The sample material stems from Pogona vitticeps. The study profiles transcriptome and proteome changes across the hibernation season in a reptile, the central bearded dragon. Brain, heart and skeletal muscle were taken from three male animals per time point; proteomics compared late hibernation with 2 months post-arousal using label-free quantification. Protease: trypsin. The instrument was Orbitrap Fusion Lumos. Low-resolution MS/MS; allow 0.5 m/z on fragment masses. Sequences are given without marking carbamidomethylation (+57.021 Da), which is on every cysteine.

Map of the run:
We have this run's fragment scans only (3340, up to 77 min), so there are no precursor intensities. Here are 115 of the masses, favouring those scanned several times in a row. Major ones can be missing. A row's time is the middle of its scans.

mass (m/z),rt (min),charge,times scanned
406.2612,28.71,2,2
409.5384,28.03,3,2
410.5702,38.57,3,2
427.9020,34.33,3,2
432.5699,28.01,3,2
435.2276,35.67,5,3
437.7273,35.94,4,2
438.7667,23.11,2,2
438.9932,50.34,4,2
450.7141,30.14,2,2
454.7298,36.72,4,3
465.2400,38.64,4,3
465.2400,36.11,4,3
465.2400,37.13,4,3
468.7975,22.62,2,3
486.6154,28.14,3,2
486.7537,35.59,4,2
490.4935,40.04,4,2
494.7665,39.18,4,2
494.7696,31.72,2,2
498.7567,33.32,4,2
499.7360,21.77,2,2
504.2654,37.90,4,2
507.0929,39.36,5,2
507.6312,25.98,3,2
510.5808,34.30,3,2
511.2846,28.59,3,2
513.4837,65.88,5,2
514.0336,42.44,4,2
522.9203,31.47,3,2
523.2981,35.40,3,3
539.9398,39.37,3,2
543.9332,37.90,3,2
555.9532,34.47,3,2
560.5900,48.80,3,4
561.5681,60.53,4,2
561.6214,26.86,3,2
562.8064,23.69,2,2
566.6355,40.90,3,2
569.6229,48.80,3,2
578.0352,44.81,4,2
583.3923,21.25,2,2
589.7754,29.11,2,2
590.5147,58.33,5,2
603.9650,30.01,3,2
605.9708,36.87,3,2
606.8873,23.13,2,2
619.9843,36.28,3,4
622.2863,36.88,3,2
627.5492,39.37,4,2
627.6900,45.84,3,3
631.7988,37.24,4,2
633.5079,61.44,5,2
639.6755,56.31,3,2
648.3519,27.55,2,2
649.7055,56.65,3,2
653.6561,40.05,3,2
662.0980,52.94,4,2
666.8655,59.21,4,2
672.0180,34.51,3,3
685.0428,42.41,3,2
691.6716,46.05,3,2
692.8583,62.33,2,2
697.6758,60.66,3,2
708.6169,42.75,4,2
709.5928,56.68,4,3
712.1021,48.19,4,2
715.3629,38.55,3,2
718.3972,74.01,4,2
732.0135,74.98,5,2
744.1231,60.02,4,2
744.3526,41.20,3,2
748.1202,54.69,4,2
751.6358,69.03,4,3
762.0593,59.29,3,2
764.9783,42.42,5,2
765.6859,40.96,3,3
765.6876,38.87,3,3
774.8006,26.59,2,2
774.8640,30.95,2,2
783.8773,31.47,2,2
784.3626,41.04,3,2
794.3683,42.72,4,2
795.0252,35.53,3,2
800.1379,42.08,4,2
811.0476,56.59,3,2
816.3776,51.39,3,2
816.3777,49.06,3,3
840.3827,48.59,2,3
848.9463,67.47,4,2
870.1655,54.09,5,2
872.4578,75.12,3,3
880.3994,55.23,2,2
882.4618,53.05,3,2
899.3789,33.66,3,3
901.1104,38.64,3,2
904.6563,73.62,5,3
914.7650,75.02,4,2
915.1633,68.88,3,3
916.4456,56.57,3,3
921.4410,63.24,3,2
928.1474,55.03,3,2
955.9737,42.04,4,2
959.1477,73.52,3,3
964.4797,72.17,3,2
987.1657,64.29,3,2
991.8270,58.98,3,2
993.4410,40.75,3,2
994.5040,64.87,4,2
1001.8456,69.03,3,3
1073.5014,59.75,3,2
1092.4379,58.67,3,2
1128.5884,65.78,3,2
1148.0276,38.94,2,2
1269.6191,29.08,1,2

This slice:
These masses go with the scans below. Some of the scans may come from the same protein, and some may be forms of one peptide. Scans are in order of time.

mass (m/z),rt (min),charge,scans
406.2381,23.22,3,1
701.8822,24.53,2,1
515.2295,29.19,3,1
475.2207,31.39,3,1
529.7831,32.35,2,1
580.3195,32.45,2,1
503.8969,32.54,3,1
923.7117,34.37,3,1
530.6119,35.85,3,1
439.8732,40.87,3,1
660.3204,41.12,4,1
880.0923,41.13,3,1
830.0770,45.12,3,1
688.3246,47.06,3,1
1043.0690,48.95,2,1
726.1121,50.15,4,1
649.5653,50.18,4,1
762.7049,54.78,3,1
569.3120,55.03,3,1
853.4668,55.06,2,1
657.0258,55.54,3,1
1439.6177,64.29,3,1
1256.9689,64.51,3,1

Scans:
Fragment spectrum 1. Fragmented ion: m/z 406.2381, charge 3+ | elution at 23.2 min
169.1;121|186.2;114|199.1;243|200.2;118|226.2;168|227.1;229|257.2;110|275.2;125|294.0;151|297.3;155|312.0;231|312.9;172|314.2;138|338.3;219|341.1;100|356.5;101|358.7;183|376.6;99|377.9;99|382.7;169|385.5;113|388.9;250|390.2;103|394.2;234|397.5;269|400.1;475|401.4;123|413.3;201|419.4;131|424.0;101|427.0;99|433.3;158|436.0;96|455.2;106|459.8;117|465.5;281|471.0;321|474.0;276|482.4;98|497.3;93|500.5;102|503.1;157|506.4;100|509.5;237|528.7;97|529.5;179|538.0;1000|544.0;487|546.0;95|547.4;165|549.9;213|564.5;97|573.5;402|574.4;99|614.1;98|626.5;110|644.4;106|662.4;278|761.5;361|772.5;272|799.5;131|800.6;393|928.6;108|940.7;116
Fragment matches:
- 538.0: y(11)^2
- 400.1: precursor-H2O^3
- 573.5: y(12)^2
- 761.5: y(7)
- 662.4: y(6)
- 474.0: y(9)^2
- 509.5: y(10)^2
- 433.3: y(4)
- 275.2: y(2)
Top candidate: AAGAGKVTKSAQK
Est. probability: 0.98

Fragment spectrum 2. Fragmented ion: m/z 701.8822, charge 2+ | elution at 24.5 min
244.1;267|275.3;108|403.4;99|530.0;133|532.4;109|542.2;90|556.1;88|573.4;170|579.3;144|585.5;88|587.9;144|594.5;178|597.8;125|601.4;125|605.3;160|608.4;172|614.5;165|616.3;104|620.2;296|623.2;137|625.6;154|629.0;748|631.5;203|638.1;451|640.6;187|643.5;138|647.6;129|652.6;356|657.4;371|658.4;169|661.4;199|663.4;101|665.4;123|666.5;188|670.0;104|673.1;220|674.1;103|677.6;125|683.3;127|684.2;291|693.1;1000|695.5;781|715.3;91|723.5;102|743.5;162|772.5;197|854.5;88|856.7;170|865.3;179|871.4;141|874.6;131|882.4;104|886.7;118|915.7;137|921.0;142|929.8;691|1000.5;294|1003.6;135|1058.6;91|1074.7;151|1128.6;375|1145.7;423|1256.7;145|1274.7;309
Fragment matches:
- 693.1: precursor-H2O^2
- 629.0: b(11)^2
- 1128.6: y(10)
- 1000.5: y(9)
- 673.1: b(5)
- 631.5: y(6)
- 772.5: b(6)
- 1256.7: b(11)
- 871.4: b(7)
- 886.7: y(8)
- 532.4: y(5)
- 275.3: b(2)
- 674.1: b(5) M+1
- 403.4: b(3)
- 854.5: b(7)-NH3
Top candidate: NCKNRVVQSGIK
Est. probability: 0.90

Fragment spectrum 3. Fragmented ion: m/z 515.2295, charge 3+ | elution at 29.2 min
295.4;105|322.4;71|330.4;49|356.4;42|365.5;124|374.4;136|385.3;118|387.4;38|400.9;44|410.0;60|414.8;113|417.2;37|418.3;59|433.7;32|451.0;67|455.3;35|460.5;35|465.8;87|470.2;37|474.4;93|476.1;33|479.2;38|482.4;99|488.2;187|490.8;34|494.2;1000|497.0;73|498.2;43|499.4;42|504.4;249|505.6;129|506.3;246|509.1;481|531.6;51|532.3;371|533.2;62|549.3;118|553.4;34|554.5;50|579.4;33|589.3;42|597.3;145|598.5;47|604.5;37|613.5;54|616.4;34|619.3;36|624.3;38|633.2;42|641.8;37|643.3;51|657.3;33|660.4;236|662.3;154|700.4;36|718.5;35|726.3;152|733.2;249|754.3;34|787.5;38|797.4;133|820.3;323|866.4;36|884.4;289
Fragment matches: no assignments
Top candidate: unidentified

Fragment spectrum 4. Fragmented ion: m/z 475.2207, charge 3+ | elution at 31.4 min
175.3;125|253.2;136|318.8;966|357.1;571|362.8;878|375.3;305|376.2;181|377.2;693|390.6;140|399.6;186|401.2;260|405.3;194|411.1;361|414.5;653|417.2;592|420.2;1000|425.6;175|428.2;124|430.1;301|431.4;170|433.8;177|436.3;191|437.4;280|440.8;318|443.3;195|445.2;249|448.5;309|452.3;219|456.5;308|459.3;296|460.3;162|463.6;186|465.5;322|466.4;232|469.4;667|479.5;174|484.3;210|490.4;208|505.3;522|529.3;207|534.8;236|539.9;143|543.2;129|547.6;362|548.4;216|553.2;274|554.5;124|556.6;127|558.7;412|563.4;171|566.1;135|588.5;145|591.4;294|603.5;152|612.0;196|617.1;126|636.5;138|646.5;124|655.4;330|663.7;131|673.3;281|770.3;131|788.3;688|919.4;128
Fragment matches:
- 318.8: y(5)^2
- 377.2: y(3)
- 788.3: b(8)
- 469.4: precursor-H2O^3
- 505.3: y(4)
- 547.6: y(9)^2
- 655.4: y(11)^2
- 456.5: y(12)^3
- 673.3: b(7)
- 445.2: b(5)
- 490.4: y(8)^2
- 612.0: y(10)^2
- 433.8: y(7)^2
- 636.5: y(5)
- 253.2: y(4)^2
- 770.3: b(8)-H2O
- 919.4: b(9)
- 175.3: y(1)
- 428.2: b(5)-NH3
Top candidate: GGSKDLDDMKSDR
Est. probability: 0.99

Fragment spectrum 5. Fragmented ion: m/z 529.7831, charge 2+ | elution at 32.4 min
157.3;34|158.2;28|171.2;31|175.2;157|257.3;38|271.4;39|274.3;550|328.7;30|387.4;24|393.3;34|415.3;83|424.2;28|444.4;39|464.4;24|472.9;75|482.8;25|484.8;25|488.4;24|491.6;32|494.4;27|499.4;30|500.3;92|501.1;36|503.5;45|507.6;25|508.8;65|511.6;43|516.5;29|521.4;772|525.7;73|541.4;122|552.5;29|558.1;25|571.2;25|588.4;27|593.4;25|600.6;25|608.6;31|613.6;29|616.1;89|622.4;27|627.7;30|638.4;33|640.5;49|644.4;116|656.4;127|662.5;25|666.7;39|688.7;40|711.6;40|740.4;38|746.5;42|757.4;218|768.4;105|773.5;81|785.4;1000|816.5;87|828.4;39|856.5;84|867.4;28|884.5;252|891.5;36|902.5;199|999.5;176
Fragment matches:
- 785.4: y(8) or b(9)
- 274.3: y(2)
- 884.5: b(10)
- 757.4: a(9)
- 175.2: y(1)
- 768.4: b(9)-NH3 or y(8)-NH3
- 856.5: a(10)
- 157.3: y(1)-H2O
- 867.4: b(10)-NH3
Top candidate: [+42.0106]-GSSATKGGPVR
Est. probability: 0.35
Other candidates: IEQQKEQR (confidence 0.35)
Another sequence also explains some of the peaks.

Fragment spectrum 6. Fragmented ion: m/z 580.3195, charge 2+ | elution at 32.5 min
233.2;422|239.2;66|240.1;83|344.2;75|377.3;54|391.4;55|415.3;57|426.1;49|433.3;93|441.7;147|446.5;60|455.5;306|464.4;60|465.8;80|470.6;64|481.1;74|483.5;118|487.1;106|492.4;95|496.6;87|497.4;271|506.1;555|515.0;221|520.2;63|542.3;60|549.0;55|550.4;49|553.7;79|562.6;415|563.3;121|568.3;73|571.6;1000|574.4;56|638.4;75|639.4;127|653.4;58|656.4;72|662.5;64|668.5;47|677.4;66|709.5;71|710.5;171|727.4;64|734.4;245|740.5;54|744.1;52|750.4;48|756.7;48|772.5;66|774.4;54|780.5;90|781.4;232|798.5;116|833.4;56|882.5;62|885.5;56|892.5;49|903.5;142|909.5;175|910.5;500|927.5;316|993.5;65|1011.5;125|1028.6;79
Fragment matches:
- 571.6: precursor-H2O^2
- 910.5: b(9)-NH3
- 233.2: y(2)
- 927.5: b(9)
- 497.4: b(4)-NH3
- 781.4: b(8)-NH3
- 515.0: b(10)^2
- 909.5: b(9)-H2O
- 710.5: b(7)-NH3
- 903.5: y(9)
- 639.4: b(6)-NH3
- 1011.5: b(10)-NH3
- 798.5: b(8)
- 433.3: y(4)
- 780.5: b(8)-H2O
- 240.1: b(2)-NH3
- 1028.6: b(10)
- 344.2: y(3)-H2O
- 638.4: b(6)-H2O
- 568.3: b(5)-NH3
- 656.4: b(6)
- 709.5: b(7)-H2O
- 239.2: b(2)-H2O
- 727.4: b(7)
- 415.3: y(4)-H2O
- 885.5: y(9)-H2O
- 774.4: y(8)
Top candidate: QKEKAAAAETL
Est. probability: 0.99

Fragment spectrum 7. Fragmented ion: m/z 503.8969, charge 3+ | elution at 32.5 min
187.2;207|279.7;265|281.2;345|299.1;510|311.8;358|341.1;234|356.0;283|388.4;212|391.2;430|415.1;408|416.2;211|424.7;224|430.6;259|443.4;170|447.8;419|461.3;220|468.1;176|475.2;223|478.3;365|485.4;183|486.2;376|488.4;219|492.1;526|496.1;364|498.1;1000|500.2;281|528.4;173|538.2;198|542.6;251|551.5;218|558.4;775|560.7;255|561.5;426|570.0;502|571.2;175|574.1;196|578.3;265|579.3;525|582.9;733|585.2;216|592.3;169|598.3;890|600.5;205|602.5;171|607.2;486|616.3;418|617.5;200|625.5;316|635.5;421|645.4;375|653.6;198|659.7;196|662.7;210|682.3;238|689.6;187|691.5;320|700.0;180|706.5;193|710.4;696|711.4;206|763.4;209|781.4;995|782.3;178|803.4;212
Fragment matches:
- 498.1: precursor-H2O^3
- 781.4: y(7)
- 710.4: y(6)
- 579.3: y(5)
- 299.1: y(8)^3
- 570.0: y(10)^2
- 391.2: y(7)^2
- 447.8: y(8)^2
- 616.3: b(6)
- 478.3: y(4)
- 691.5: y(13)^2
- 682.3: b(13)^2 or y(13)-H2O^2
- 341.1: y(3)
- 461.3: y(4)-NH3 or y(13)^3
- 585.2: b(11)^2
- 617.5: b(6) M+1
- 782.3: y(7) M+1
Top candidate: QGGEEDIAMTHGHK
Est. probability: 0.99

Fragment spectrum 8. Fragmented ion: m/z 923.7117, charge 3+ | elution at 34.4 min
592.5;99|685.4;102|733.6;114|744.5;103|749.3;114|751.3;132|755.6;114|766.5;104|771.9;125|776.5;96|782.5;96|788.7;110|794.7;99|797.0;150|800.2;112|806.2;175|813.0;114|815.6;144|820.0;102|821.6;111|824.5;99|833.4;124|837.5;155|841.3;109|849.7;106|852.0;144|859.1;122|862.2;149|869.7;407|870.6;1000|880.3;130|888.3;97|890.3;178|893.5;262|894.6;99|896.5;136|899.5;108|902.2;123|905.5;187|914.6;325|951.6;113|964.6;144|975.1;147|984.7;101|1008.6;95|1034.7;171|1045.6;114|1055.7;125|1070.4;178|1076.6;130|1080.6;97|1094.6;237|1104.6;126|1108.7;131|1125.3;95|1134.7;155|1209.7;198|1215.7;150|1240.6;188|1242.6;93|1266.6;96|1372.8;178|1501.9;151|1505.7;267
Fragment matches:
- 1505.7: y(14)
- 890.3: y(8)
- 1034.7: y(19)^2
- 1134.7: y(21)^2
- 862.2: b(7)
- 833.4: y(15)^2
- 902.2: b(8)-NH3
Top candidate: NSHYEACGNACPATCADRAAPSTCK
Est. probability: 0.90

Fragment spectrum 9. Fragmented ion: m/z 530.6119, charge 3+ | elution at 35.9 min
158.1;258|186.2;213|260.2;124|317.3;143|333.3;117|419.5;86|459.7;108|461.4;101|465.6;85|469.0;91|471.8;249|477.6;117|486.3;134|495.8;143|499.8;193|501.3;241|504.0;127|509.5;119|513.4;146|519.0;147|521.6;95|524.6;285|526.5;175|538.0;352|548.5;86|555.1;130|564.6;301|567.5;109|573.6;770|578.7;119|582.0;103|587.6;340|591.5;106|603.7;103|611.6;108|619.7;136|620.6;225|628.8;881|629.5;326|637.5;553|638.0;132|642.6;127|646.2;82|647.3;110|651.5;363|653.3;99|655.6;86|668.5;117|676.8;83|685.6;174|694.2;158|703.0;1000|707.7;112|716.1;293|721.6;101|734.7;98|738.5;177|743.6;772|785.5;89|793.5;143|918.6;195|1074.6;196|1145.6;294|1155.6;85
Fragment matches:
- 703.0: y(12)^2
- 573.6: y(10)^2
- 637.5: y(11)^2
- 538.0: y(9)^2
- 1145.6: y(10)
- 524.6: precursor-H2O^3
- 158.1: a(2)
- 501.3: b(10)^2
- 186.2: b(2)
- 1074.6: y(9)
- 918.6: y(7)
- 738.5: y(13)^2
- 317.3: b(3)
- 509.5: y(8)^2
- 333.3: y(2)
- 459.7: y(7)^2
- 461.4: y(3)
Top candidate: NAMQAGVNNTKKWK
Est. probability: 0.99

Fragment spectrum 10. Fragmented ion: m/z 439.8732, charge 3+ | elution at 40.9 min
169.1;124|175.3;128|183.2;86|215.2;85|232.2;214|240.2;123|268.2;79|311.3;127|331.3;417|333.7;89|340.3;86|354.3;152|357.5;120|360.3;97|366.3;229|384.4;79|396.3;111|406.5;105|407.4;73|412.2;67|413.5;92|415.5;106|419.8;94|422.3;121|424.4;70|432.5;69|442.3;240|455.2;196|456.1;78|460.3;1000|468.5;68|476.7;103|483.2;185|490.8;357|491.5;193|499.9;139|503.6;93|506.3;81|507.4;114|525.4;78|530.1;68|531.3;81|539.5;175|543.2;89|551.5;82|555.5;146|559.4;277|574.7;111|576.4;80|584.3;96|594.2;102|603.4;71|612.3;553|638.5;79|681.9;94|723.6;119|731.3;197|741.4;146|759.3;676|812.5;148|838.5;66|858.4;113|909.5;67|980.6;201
Fragment matches:
- 460.3: y(4)
- 759.3: b(6)
- 612.3: b(5)
- 331.3: y(3)
- 559.4: y(5)
- 442.3: y(4)-H2O
- 232.2: y(2)
- 455.2: a(4)
- 483.2: b(4)
- 175.3: y(1)
- 858.4: b(7)
- 215.2: y(2)-NH3
- 551.5: y(9)^2
Top candidate: SEHEEFVEVGR
Est. probability: 0.99

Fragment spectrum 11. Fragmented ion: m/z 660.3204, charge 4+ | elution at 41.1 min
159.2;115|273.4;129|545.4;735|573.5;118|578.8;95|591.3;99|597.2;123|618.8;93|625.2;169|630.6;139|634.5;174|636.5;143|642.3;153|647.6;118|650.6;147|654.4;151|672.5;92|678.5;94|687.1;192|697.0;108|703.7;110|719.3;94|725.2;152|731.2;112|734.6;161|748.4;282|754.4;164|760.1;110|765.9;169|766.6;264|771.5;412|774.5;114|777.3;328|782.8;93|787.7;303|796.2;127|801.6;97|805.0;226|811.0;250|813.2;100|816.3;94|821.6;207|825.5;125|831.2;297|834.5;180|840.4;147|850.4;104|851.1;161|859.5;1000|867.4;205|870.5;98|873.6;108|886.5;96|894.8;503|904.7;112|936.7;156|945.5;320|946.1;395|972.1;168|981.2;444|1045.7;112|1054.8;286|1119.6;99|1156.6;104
Fragment matches:
- 859.5: y(17)^2
- 894.8: y(18)^2
- 981.2: y(20)^2
- 771.5: y(7)
- 945.5: y(19)^2
- 787.7: y(15)^2
- 831.2: y(16)^2
- 1054.8: y(21)^2
- 687.1: y(13)^2
- 754.4: y(7)-NH3
- 636.5: y(12)^2
- 597.2: y(18)^3
- 573.5: y(17)^3
- 159.2: b(2)
- 731.2: b(8)-H2O
- 703.7: y(21)^3
- 850.4: b(9)
- 1156.6: y(11)
- 870.5: y(8)
Top candidate: SASGVEFATAGSSNTDTGKVHGSLETK
Est. probability: 0.99

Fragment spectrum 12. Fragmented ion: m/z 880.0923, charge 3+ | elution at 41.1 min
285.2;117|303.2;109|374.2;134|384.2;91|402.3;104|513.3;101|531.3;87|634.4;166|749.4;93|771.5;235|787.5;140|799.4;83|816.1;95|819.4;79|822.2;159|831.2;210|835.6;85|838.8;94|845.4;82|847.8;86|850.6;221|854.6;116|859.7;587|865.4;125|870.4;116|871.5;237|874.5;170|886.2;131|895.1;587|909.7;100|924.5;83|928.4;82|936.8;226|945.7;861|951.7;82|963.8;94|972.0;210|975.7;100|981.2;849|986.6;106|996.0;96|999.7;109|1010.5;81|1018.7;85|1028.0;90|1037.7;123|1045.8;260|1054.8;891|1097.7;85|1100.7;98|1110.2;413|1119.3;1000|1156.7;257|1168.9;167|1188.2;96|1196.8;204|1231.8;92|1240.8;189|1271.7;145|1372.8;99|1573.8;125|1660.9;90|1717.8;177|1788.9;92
The same neutral mass as scan 11, in a different charge state and at about the same time. Shared peaks include that scan's y(11), y(15)^2, y(16)^2, y(17)^2, y(18)^2, y(19)^2, y(20)^2 and y(21)^2.
Fragment matches:
- 1119.3: y(22)^2
- 1054.8: y(21)^2
- 945.7: y(19)^2
- 981.2: y(20)^2
- 859.7: y(17)^2
- 895.1: y(18)^2
- 1110.2: y(22)-H2O^2
- 1045.8: y(21)-H2O^2
- 1156.7: y(11)
- 771.5: y(7)
- 850.6: y(17)-H2O^2 or b(9)
- 831.2: y(16)^2
- 972.0: y(20)-H2O^2
- 1240.8: y(25)^2
- 1717.8: y(17)
- 874.5: precursor-H2O^3
- 1168.9: y(23)^2
- 634.4: y(6)
- 1271.7: y(12)
- 787.5: y(15)^2
- 374.2: a(5)
- 886.2: y(18)-H2O^2
- 1573.8: y(15)
- 285.2: b(4)-H2O
- 870.4: y(8)
- 303.2: b(4)
- 402.3: b(5)
- 513.3: b(6)-H2O
- 1372.8: y(13)
- 749.4: b(8)
- 1231.8: y(25)-H2O^2
- 1788.9: y(18)
- 384.2: b(5)-H2O
- 1660.9: y(16)
- 531.3: b(6)
Top candidate: SASGVEFATAGSSNTDTGKVHGSLETK
Est. probability: 0.99

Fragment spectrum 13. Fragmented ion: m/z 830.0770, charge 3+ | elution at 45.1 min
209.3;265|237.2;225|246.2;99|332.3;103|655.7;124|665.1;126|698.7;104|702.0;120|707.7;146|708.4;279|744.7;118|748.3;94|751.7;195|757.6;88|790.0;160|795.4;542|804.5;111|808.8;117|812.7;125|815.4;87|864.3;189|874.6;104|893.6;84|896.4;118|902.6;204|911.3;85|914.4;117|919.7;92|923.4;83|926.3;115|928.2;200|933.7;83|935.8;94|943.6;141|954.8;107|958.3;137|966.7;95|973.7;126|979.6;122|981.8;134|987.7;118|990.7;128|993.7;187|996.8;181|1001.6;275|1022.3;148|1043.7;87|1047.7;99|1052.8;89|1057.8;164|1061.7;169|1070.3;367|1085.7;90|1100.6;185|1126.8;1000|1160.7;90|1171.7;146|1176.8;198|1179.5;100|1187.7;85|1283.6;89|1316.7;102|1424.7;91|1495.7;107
Fragment matches:
- 1126.8: y(20)^2
- 1070.3: y(19)^2
- 237.2: b(2)
- 751.7: y(20)^3
- 993.7: b(17)^2
- 1057.8: b(19)^2
- 1022.3: b(18)^2
- 1171.7: b(21)^2
- 958.3: b(16)^2
- 665.1: b(11)^2
- 812.7: y(15)^2
- 926.3: y(17)^2
- 1495.7: y(14)
- 246.2: y(2)
- 1424.7: y(13)
- 1160.7: y(11)
- 933.7: y(9)
Top candidate: HVLCQNLQAYTARCQAAGAEVK
Est. probability: 0.99

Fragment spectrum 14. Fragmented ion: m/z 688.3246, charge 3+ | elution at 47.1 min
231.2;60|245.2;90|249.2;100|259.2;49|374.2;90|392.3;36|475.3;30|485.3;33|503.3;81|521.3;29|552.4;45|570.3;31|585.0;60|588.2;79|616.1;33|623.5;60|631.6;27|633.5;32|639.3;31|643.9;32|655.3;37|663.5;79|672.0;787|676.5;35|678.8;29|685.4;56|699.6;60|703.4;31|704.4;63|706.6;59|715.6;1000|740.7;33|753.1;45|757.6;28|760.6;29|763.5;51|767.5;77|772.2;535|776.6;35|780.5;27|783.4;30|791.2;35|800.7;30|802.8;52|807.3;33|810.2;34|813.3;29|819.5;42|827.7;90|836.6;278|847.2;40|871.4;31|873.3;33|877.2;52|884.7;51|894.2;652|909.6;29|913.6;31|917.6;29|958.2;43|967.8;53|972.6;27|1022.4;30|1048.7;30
Fragment matches:
- 715.6: y(13)^2
- 672.0: y(12)^2
- 894.2: y(16)^2
- 772.2: y(14)^2
- 836.6: y(15)^2
- 249.2: a(2)
- 374.2: b(3)-H2O
- 827.7: y(15)-H2O^2 or y(15)-NH3^2
- 503.3: b(4)-H2O
- 704.4: y(6)
- 819.5: y(7)
- 871.4: b(8)-H2O
- 521.3: b(4)
Top candidate: EFDELSPAAQRDACLNAR
Est. probability: 0.99

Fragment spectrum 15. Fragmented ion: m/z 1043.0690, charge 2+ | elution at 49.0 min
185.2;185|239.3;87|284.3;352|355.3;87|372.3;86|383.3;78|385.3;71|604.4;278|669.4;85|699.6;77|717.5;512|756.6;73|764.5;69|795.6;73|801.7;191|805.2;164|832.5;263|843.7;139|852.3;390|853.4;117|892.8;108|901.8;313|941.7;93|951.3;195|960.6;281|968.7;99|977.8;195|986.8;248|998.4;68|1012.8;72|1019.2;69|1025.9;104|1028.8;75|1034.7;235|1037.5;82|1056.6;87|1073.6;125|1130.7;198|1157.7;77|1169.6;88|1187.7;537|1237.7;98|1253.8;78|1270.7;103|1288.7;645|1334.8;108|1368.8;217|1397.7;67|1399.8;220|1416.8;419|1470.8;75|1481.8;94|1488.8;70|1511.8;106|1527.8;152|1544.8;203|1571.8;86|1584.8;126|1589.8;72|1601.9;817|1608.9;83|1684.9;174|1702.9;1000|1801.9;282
Fragment matches:
- 1702.9: y(17)
- 1601.9: y(16)
- 1288.7: y(13)
- 1187.7: y(12)
- 717.5: y(7)
- 1416.8: y(14)
- 852.3: y(17)^2
- 284.3: b(3)
- 901.8: y(18)^2
- 1801.9: y(18)
- 960.6: y(9)
- 604.4: y(6)
- 832.5: y(8)
- 986.8: y(20)^2
- 1399.8: y(14)-NH3
- 1368.8: b(14)
- 1544.8: y(15)
- 1130.7: y(11)
- 951.3: y(19)^2
- 977.8: b(20)^2 or y(20)-H2O^2
- 801.7: y(16)^2
- 185.2: b(2)
- 1684.9: y(17)-H2O
- 1527.8: y(15)-NH3
- 1584.8: y(16)-NH3
- 1073.6: y(10)
- 1270.7: y(13)-H2O
- 1481.8: b(15)
- 1169.6: y(12)-H2O
- 1056.6: y(10)-NH3
- 355.3: a(4)
- 669.4: b(7)
- 1608.9: b(17)-NH3
- 1253.8: b(13)
- 383.3: b(4)
- 699.6: y(7)-H2O
- 1012.8: b(11)
Top candidate: LAVVTGQQTGGIKDIGSRGDI
Est. probability: 0.99

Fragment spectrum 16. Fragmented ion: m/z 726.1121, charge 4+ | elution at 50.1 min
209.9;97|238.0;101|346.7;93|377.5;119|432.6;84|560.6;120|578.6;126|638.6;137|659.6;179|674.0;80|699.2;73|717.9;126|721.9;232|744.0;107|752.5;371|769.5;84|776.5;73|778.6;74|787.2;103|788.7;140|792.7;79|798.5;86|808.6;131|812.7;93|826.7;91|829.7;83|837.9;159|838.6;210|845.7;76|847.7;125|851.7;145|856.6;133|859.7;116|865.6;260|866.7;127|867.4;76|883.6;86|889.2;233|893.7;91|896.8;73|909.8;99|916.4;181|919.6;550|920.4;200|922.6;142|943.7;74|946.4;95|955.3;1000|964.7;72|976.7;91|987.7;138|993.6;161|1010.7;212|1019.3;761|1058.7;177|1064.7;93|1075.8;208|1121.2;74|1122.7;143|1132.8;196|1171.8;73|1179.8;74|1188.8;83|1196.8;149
Relative to scan 13, the neutral mass is about 413.21 Da heavier. Shared peaks include that scan's b(21)^2. Moved by the same mass, divided by the ion's charge: scan 13's y(2) to 659.6 (y(5) here), y(15)^2 to 1019.3 (y(18)^2 here), y(17)^2 to 1132.8 (y(20)^2 here).
Fragment matches:
- 955.3: y(17)^2
- 1019.3: y(18)^2
- 919.6: y(16)^2
- 865.6: b(7)
- 721.9: precursor-H2O^4
- 1075.8: y(19)^2
- 1132.8: y(20)^2
- 659.6: y(5)
- 1058.7: y(10)
- 993.6: b(8) or b(17)^2
- 837.9: y(15)^2
- 1196.8: y(21)^2
- 851.7: y(22)^3
- 922.6: b(15)^2 or y(24)^3
- 788.7: y(6)
- 987.7: y(9)
- 638.6: b(5)
- 866.7: b(7) M+1
- 560.6: y(4)
- 859.7: y(7)
- 1064.7: b(9)
- 798.5: y(21)^3
- 432.6: y(3)
- 769.5: b(13)-H2O^2
- 1171.8: b(21)^2
Top candidate: HVLCQNLQAYTARCQAAGAEVKAWR
Est. probability: 0.99

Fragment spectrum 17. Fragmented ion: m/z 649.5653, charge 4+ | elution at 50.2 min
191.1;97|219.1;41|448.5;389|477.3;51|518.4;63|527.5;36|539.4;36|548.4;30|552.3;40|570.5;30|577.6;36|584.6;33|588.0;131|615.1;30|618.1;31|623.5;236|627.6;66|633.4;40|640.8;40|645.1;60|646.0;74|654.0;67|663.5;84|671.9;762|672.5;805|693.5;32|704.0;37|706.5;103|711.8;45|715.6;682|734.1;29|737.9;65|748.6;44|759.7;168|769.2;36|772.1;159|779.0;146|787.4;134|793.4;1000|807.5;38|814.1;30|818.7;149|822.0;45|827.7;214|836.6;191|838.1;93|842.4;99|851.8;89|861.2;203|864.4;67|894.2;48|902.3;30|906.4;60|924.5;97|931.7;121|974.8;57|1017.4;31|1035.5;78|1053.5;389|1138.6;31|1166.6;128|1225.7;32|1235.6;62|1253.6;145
Against scan 14, the neutral mass is about 532.28 Da heavier. Shared peaks include that scan's y(12)^2, y(13)^2, y(14)^2, y(15)^2 and y(16)^2. Moved by the same mass: that scan's b(4) to 1053.5 (b(9) here).
Fragment matches:
- 793.4: y(21)^3
- 671.9: y(12)^2
- 715.6: y(13)^2
- 448.5: y(12)^3
- 1053.5: b(9)
- 623.5: y(11)^2
- 827.7: y(15)-H2O^2
- 836.6: y(15)^2
- 759.7: y(20)^3
- 772.1: y(14)^2
- 1253.6: b(11)
- 588.0: y(10)^2
- 1166.6: b(10)
- 706.5: y(13)-H2O^2
- 842.4: y(22)^3
- 191.1: a(2)
- 924.5: b(8)
- 1035.5: b(9)-H2O
- 627.6: b(11)^2
- 1235.6: b(11)-H2O
- 906.4: b(8)-H2O
- 894.2: y(16)^2
- 219.1: b(2)
- 633.4: y(5)
- 527.5: b(9)^2
Top candidate: AFTGREFDELSPAAQRDACLNAR
Est. probability: 0.99

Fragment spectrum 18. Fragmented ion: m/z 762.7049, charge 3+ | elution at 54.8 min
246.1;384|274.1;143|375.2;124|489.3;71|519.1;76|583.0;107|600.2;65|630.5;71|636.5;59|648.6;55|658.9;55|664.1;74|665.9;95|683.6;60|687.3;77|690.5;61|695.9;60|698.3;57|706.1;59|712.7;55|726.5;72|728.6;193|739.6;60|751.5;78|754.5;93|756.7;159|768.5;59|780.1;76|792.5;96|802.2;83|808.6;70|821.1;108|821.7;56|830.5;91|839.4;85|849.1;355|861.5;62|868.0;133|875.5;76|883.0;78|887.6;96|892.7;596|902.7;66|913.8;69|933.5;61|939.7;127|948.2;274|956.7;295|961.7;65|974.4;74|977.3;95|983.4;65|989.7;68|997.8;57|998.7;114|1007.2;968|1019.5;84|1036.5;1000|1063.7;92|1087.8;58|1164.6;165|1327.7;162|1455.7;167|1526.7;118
Fragment matches:
- 1036.5: y(8)
- 1007.2: y(18)^2
- 892.7: y(16)^2
- 246.1: a(2)
- 849.1: y(15)^2
- 956.7: y(17)^2
- 728.6: y(12)^2
- 1455.7: y(12)
- 1164.6: y(9)
- 1327.7: y(10)
- 756.7: precursor-H2O^3
- 274.1: b(2)
- 375.2: b(3)
- 1526.7: y(13)
- 583.0: y(9)^2
- 792.5: y(6)
- 1063.7: y(19)^2
- 1019.5: y(8)-NH3
- 861.5: b(16)^2
Top candidate: CLTQSGIAGAYKPFNLETCR
Est. probability: 0.99

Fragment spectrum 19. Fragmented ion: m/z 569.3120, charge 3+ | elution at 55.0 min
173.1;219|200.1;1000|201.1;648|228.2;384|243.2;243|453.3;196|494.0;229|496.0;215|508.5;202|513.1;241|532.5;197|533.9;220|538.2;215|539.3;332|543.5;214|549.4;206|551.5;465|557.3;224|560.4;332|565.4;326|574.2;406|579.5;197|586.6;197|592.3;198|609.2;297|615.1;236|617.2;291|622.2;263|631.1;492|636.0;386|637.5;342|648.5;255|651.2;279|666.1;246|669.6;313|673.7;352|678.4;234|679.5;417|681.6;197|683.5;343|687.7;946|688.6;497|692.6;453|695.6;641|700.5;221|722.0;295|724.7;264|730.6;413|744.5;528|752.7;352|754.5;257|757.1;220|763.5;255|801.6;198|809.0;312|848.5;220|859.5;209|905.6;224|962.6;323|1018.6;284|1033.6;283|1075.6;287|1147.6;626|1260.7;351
Fragment matches:
- 200.1: a(2)
- 687.7: b(14)^2
- 744.5: y(7) or b(15)^2
- 631.1: y(6)
- 574.2: y(5)
- 228.2: b(2)
- 962.6: b(10)
- 809.0: b(16)^2
- 1075.6: b(11)
- 513.1: y(10)-H2O^2
- 494.0: y(15)^3
- 905.6: b(9)
- 538.2: b(11)^2
- 801.6: y(8)
- 453.3: b(9)^2 or b(5)-NH3
Top candidate: NINAGGHKLGLGLELEA
Est. probability: 0.90

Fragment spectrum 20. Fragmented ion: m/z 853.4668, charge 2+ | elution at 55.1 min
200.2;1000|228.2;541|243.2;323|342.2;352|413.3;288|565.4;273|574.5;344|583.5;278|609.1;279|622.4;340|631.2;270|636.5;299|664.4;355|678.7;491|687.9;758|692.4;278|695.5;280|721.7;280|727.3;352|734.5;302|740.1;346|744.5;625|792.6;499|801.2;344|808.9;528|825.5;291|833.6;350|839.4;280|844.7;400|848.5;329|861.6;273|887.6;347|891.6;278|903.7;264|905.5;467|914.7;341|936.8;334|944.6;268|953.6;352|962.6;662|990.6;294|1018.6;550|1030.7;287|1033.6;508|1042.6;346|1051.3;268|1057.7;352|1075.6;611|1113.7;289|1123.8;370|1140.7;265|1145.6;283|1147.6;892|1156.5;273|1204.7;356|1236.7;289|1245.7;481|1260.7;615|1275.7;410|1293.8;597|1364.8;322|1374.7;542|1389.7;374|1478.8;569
Same neutral mass as scan 19, in a different charge state and at about the same time. Shared peaks include scan 19's b(2), b(9), b(10), b(11) and b(14)^2.
Fragment matches:
- 200.2: a(2)
- 687.9: b(14)^2
- 962.6: b(10)
- 744.5: y(7)
- 1075.6: b(11)
- 1293.8: y(13)
- 1478.8: y(15)
- 1374.7: b(14)
- 228.2: b(2)
- 792.6: b(8)
- 1245.7: b(13)
- 905.5: b(9)
- 844.7: precursor-H2O^2
- 664.4: b(7)
- 342.2: b(3)
- 1057.7: b(11)-H2O
- 740.1: y(15)^2
- 1042.6: y(10)
- 914.7: y(9)
- 1364.8: y(14)
- 636.5: a(7)
- 1236.7: y(12)
- 413.3: b(4)
- 944.6: b(10)-H2O
Top candidate: NINAGGHKLGLGLELEA
Est. probability: 0.99

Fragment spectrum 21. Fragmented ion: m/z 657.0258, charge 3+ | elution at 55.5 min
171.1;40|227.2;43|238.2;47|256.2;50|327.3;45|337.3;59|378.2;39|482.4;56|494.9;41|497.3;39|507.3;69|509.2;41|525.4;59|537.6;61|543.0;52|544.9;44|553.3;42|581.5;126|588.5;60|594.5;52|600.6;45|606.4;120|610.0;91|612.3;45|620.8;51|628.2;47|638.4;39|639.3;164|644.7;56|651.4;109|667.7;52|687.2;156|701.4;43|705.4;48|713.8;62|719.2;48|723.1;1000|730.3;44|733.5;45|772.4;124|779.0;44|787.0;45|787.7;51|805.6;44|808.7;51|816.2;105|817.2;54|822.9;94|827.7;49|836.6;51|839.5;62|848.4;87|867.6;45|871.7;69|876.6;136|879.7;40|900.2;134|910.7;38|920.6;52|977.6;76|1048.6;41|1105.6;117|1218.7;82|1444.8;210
Fragment matches:
- 723.1: y(13)^2
- 1444.8: y(13)
- 876.6: b(17)^2
- 900.2: y(17)^2
- 581.5: y(16)^3
- 772.4: y(14)^2
- 606.4: y(5)
- 1105.6: y(10)
- 651.4: precursor-H2O^3
- 822.9: y(15)^2
- 610.0: y(11)^2
- 848.4: y(7)
- 1218.7: y(11)
- 977.6: y(8)
- 507.3: b(6)-H2O
- 871.7: y(16)^2
- 525.4: b(6)
- 733.5: b(8)-H2O
- 701.4: y(6)-H2O
- 553.3: y(10)^2
- 1048.6: y(9)
- 171.1: b(2)
Top candidate: GLGPTVPELGAEELPKYAK
Est. probability: 0.99

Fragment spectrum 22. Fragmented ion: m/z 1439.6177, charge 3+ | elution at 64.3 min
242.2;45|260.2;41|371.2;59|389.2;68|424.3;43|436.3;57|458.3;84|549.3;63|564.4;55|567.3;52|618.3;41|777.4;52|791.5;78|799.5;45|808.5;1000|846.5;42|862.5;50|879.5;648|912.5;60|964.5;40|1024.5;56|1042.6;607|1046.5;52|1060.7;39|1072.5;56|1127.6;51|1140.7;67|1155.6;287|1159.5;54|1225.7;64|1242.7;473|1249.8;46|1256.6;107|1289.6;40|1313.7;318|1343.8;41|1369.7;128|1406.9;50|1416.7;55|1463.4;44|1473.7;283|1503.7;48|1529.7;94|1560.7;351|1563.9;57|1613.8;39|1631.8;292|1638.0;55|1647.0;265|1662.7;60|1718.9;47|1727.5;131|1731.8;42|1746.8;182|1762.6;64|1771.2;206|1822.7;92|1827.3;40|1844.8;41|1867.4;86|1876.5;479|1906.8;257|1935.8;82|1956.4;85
Fragment matches:
- 808.5: y(6)
- 879.5: y(7)
- 1042.6: y(8)
- 1242.7: y(10)
- 1560.7: y(13)
- 1313.7: y(11)
- 1631.8: y(14)
- 1155.6: y(9)
- 1473.7: y(12)
- 1647.0: y(28)^2
- 1906.8: y(16)
- 1771.2: y(30)^2
- 1746.8: y(15)
- 1727.5: y(29)^2
- 1822.7: b(16)
- 1935.8: b(17)
- 791.5: y(6)-NH3
- 1140.7: b(20)-H2O^2
- 549.3: b(5)-H2O
- 436.3: y(3)
- 564.4: y(4)
- 777.4: b(7)
- 567.3: b(5)
- 862.5: y(7)-NH3
- 242.2: b(3)-H2O
- 846.5: b(8)-H2O
- 1343.8: b(23)^2
- 260.2: b(3)
- 1289.6: b(12)-NH3
- 1827.3: y(31)^2
- 1613.8: y(14)-H2O
Top candidate: TASFCPISCPANSHYEICTTLCDASCASLYAPFQCTR
Est. probability: 0.99

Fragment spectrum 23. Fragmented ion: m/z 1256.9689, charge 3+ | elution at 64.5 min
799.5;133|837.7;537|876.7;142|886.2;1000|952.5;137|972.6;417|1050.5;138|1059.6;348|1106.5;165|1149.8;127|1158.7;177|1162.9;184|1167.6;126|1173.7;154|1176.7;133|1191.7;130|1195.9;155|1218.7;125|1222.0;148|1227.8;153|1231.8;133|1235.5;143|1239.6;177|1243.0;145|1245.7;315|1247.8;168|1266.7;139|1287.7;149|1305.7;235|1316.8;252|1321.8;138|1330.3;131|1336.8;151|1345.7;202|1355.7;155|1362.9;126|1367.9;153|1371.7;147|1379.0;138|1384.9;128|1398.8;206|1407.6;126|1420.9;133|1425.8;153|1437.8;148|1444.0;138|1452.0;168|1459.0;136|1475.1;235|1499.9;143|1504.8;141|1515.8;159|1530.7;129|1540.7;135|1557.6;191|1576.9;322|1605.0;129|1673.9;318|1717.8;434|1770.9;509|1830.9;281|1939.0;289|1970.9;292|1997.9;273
Fragment matches:
- 886.2: y(16)^2
- 837.7: y(15)^2
- 1770.9: y(16)
- 1717.8: b(17)
- 972.6: y(8)
- 1059.6: y(9)
- 1576.9: y(14)
- 1673.9: y(15)
- 1245.7: y(11)
- 1939.0: y(18)
- 1830.9: b(18)
- 1316.8: y(12)
- 1305.7: b(13)
- 1158.7: y(10)
- 1515.8: b(15)
- 1355.7: b(27)^2
- 1287.7: b(13)-H2O
Top candidate: AAAPFSPTRSMTSPLSDLPAPPPYASVSPPPETLYR
Est. probability: 0.90

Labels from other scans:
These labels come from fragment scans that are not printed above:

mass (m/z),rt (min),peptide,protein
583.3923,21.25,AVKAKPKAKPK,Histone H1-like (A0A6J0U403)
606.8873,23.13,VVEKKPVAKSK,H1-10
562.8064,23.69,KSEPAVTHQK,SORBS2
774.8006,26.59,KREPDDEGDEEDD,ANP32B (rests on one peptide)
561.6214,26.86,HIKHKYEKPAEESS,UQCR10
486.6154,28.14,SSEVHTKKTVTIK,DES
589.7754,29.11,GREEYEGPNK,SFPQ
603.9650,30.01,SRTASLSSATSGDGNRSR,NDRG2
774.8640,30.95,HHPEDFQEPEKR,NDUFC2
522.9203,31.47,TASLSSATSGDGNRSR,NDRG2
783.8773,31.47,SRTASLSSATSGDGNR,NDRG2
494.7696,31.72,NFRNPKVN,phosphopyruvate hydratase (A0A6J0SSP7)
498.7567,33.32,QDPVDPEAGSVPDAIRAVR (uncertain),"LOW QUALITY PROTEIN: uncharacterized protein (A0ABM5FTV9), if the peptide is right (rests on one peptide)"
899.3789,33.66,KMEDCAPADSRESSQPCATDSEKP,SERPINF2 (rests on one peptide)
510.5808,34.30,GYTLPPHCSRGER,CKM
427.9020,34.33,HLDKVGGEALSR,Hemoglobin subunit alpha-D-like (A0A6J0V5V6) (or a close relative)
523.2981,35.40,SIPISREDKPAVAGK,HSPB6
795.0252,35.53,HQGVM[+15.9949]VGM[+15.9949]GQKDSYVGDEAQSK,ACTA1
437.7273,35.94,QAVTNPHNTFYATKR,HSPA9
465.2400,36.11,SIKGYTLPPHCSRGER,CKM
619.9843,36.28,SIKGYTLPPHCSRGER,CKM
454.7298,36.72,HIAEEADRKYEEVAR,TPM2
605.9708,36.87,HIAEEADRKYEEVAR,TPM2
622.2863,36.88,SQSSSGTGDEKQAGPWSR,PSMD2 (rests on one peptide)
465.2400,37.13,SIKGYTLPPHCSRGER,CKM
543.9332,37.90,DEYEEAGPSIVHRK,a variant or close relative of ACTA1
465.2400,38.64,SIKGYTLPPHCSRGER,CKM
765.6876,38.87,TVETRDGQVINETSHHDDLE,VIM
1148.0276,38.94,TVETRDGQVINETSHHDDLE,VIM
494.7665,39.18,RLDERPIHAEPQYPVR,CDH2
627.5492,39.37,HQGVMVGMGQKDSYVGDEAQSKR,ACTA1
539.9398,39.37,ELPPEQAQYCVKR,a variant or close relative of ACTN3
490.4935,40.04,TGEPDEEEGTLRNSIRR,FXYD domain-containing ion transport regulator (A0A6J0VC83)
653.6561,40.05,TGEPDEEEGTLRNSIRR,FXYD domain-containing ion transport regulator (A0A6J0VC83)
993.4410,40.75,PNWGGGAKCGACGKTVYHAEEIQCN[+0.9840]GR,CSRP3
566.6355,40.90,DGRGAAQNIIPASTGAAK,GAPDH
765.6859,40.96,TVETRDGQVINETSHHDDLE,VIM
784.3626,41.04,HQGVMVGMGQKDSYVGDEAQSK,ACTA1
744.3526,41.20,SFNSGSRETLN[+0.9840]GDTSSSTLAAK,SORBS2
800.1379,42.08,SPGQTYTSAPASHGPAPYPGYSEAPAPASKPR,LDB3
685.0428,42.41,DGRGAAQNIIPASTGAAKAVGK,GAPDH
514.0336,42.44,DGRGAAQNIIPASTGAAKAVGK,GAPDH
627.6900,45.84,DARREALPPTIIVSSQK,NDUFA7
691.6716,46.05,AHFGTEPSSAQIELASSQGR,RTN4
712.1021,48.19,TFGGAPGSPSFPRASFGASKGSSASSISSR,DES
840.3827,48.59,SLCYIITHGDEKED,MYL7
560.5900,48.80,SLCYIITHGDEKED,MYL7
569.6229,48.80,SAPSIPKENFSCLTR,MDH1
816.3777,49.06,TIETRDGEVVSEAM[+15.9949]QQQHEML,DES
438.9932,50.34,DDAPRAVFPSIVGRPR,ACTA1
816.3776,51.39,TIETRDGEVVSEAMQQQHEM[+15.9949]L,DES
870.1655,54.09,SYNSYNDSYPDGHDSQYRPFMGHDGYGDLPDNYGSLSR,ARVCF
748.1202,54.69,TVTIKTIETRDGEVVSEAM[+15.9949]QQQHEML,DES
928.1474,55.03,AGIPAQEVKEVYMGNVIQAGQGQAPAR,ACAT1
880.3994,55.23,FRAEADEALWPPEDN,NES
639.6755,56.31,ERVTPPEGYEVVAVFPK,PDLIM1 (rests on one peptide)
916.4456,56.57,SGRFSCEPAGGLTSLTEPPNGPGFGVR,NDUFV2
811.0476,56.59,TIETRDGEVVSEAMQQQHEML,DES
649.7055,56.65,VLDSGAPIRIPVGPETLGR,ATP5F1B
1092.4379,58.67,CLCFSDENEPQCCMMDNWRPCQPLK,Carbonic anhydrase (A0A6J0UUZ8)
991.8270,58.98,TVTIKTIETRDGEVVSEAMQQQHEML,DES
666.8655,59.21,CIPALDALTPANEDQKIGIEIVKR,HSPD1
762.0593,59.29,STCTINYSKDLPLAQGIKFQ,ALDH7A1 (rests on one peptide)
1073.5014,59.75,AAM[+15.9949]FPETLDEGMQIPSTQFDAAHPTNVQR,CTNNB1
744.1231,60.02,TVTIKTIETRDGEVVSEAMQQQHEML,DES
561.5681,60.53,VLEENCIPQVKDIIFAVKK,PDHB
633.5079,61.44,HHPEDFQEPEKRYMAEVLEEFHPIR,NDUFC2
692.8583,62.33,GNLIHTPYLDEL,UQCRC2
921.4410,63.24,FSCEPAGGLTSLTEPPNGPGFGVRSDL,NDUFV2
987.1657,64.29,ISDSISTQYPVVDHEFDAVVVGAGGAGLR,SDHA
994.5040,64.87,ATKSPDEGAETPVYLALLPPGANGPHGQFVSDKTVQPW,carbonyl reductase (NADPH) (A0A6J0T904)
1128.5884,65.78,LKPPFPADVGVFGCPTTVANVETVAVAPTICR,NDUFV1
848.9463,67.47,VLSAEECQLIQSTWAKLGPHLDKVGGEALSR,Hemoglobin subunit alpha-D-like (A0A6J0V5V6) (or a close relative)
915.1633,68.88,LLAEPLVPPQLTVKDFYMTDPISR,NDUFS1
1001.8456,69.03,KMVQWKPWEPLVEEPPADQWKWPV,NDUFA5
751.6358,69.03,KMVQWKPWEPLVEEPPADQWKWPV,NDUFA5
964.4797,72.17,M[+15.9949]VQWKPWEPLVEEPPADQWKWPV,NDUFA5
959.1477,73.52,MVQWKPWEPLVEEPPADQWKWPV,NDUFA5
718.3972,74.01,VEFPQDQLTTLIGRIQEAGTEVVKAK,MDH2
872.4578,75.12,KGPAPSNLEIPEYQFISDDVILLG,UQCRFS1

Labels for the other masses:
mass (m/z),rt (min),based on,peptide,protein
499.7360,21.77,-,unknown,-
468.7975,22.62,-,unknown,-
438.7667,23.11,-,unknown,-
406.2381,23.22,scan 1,AAGAGKVTKSAQK,EEF1A1
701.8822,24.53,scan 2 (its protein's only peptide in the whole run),NCKNRVVQSGIK,EHMT2 (rests on one peptide)
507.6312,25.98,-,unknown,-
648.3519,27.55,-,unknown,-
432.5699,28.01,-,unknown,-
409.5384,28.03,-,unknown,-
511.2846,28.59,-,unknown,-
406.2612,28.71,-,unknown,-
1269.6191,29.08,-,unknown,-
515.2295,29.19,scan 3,unknown,-
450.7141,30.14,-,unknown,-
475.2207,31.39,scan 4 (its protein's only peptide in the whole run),GGSKDLDDMKSDR,BDH1 (rests on one peptide)
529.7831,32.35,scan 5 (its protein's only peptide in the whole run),[+42.0106]-GSSATKGGPVR (only a guess),"TXNRD1, if the peptide is right (rests on one peptide)"
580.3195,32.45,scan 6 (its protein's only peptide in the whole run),QKEKAAAAETL,NDUFB7 (rests on one peptide)
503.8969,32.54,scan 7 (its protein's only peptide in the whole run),QGGEEDIAMTHGHK,SEPT2 (rests on one peptide)
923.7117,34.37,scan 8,NSHYEACGNACPATCADRAAPSTCK,IgGFc-binding protein-like (A0A6J0VEL6)
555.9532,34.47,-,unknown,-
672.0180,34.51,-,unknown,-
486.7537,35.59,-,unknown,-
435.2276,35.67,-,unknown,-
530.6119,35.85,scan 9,NAMQAGVNNTKKWK,NDUFS4
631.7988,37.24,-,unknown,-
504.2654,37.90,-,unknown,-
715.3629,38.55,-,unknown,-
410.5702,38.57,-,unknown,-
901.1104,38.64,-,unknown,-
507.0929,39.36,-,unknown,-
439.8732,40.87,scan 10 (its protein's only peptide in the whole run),SEHEEFVEVGR,PRKAR1A (rests on one peptide)
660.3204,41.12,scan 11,SASGVEFATAGSSNTDTGKVHGSLETK,VDAC2
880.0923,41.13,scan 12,SASGVEFATAGSSNTDTGKVHGSLETK,VDAC2
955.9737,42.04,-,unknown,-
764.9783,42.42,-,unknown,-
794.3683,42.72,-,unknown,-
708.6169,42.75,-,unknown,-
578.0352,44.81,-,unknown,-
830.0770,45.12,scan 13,HVLCQNLQAYTARCQAAGAEVK,IgGFc-binding protein-like (A0A6J0VEL6)
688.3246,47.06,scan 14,EFDELSPAAQRDACLNAR,ATP2A2
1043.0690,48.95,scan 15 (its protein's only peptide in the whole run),LAVVTGQQTGGIKDIGSRGDI,FGG (rests on one peptide)
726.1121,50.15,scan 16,HVLCQNLQAYTARCQAAGAEVKAWR,IgGFc-binding protein-like (A0A6J0VEL6)
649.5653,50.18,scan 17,AFTGREFDELSPAAQRDACLNAR,ATP2A2
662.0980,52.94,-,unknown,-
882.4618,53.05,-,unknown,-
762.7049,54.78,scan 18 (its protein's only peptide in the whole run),CLTQSGIAGAYKPFNLETCR,SRI (rests on one peptide)
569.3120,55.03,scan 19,NINAGGHKLGLGLELEA,VDAC2
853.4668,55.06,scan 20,NINAGGHKLGLGLELEA,VDAC2
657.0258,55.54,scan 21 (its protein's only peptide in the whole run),GLGPTVPELGAEELPKYAK,ISOC2 (rests on one peptide)
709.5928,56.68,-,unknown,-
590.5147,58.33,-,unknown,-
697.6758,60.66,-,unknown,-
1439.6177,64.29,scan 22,TASFCPISCPANSHYEICTTLCDASCASLYAPFQCTR,IgGFc-binding protein-like (A0A6J0VEL6)
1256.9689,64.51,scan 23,AAAPFSPTRSMTSPLSDLPAPPPYASVSPPPETLYR,SYNPO2
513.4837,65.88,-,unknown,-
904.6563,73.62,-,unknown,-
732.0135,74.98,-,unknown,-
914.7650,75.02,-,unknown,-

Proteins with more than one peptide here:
- Scans 8, 13, 16 and 22: 4 peptides of IgGFc-binding protein-like (LOC110091486, A0A6J0VEL6). These scans cover residues 448-472 and 1189-1250 of its 1505 residues.
- Scans 11, 12, 19 and 20: 2 peptides of Non-selective voltage-gated ion channel VDAC2 (VDAC2, A0A6J0TT98). These scans cover residues 72-98 and 304-320 of its 320 residues.
- Scans 14 and 17: 2 peptides of Calcium-transporting ATPase (ATP2A2, A0ABM5F2E0). These scans cover residues 651-673 of its 1042 residues.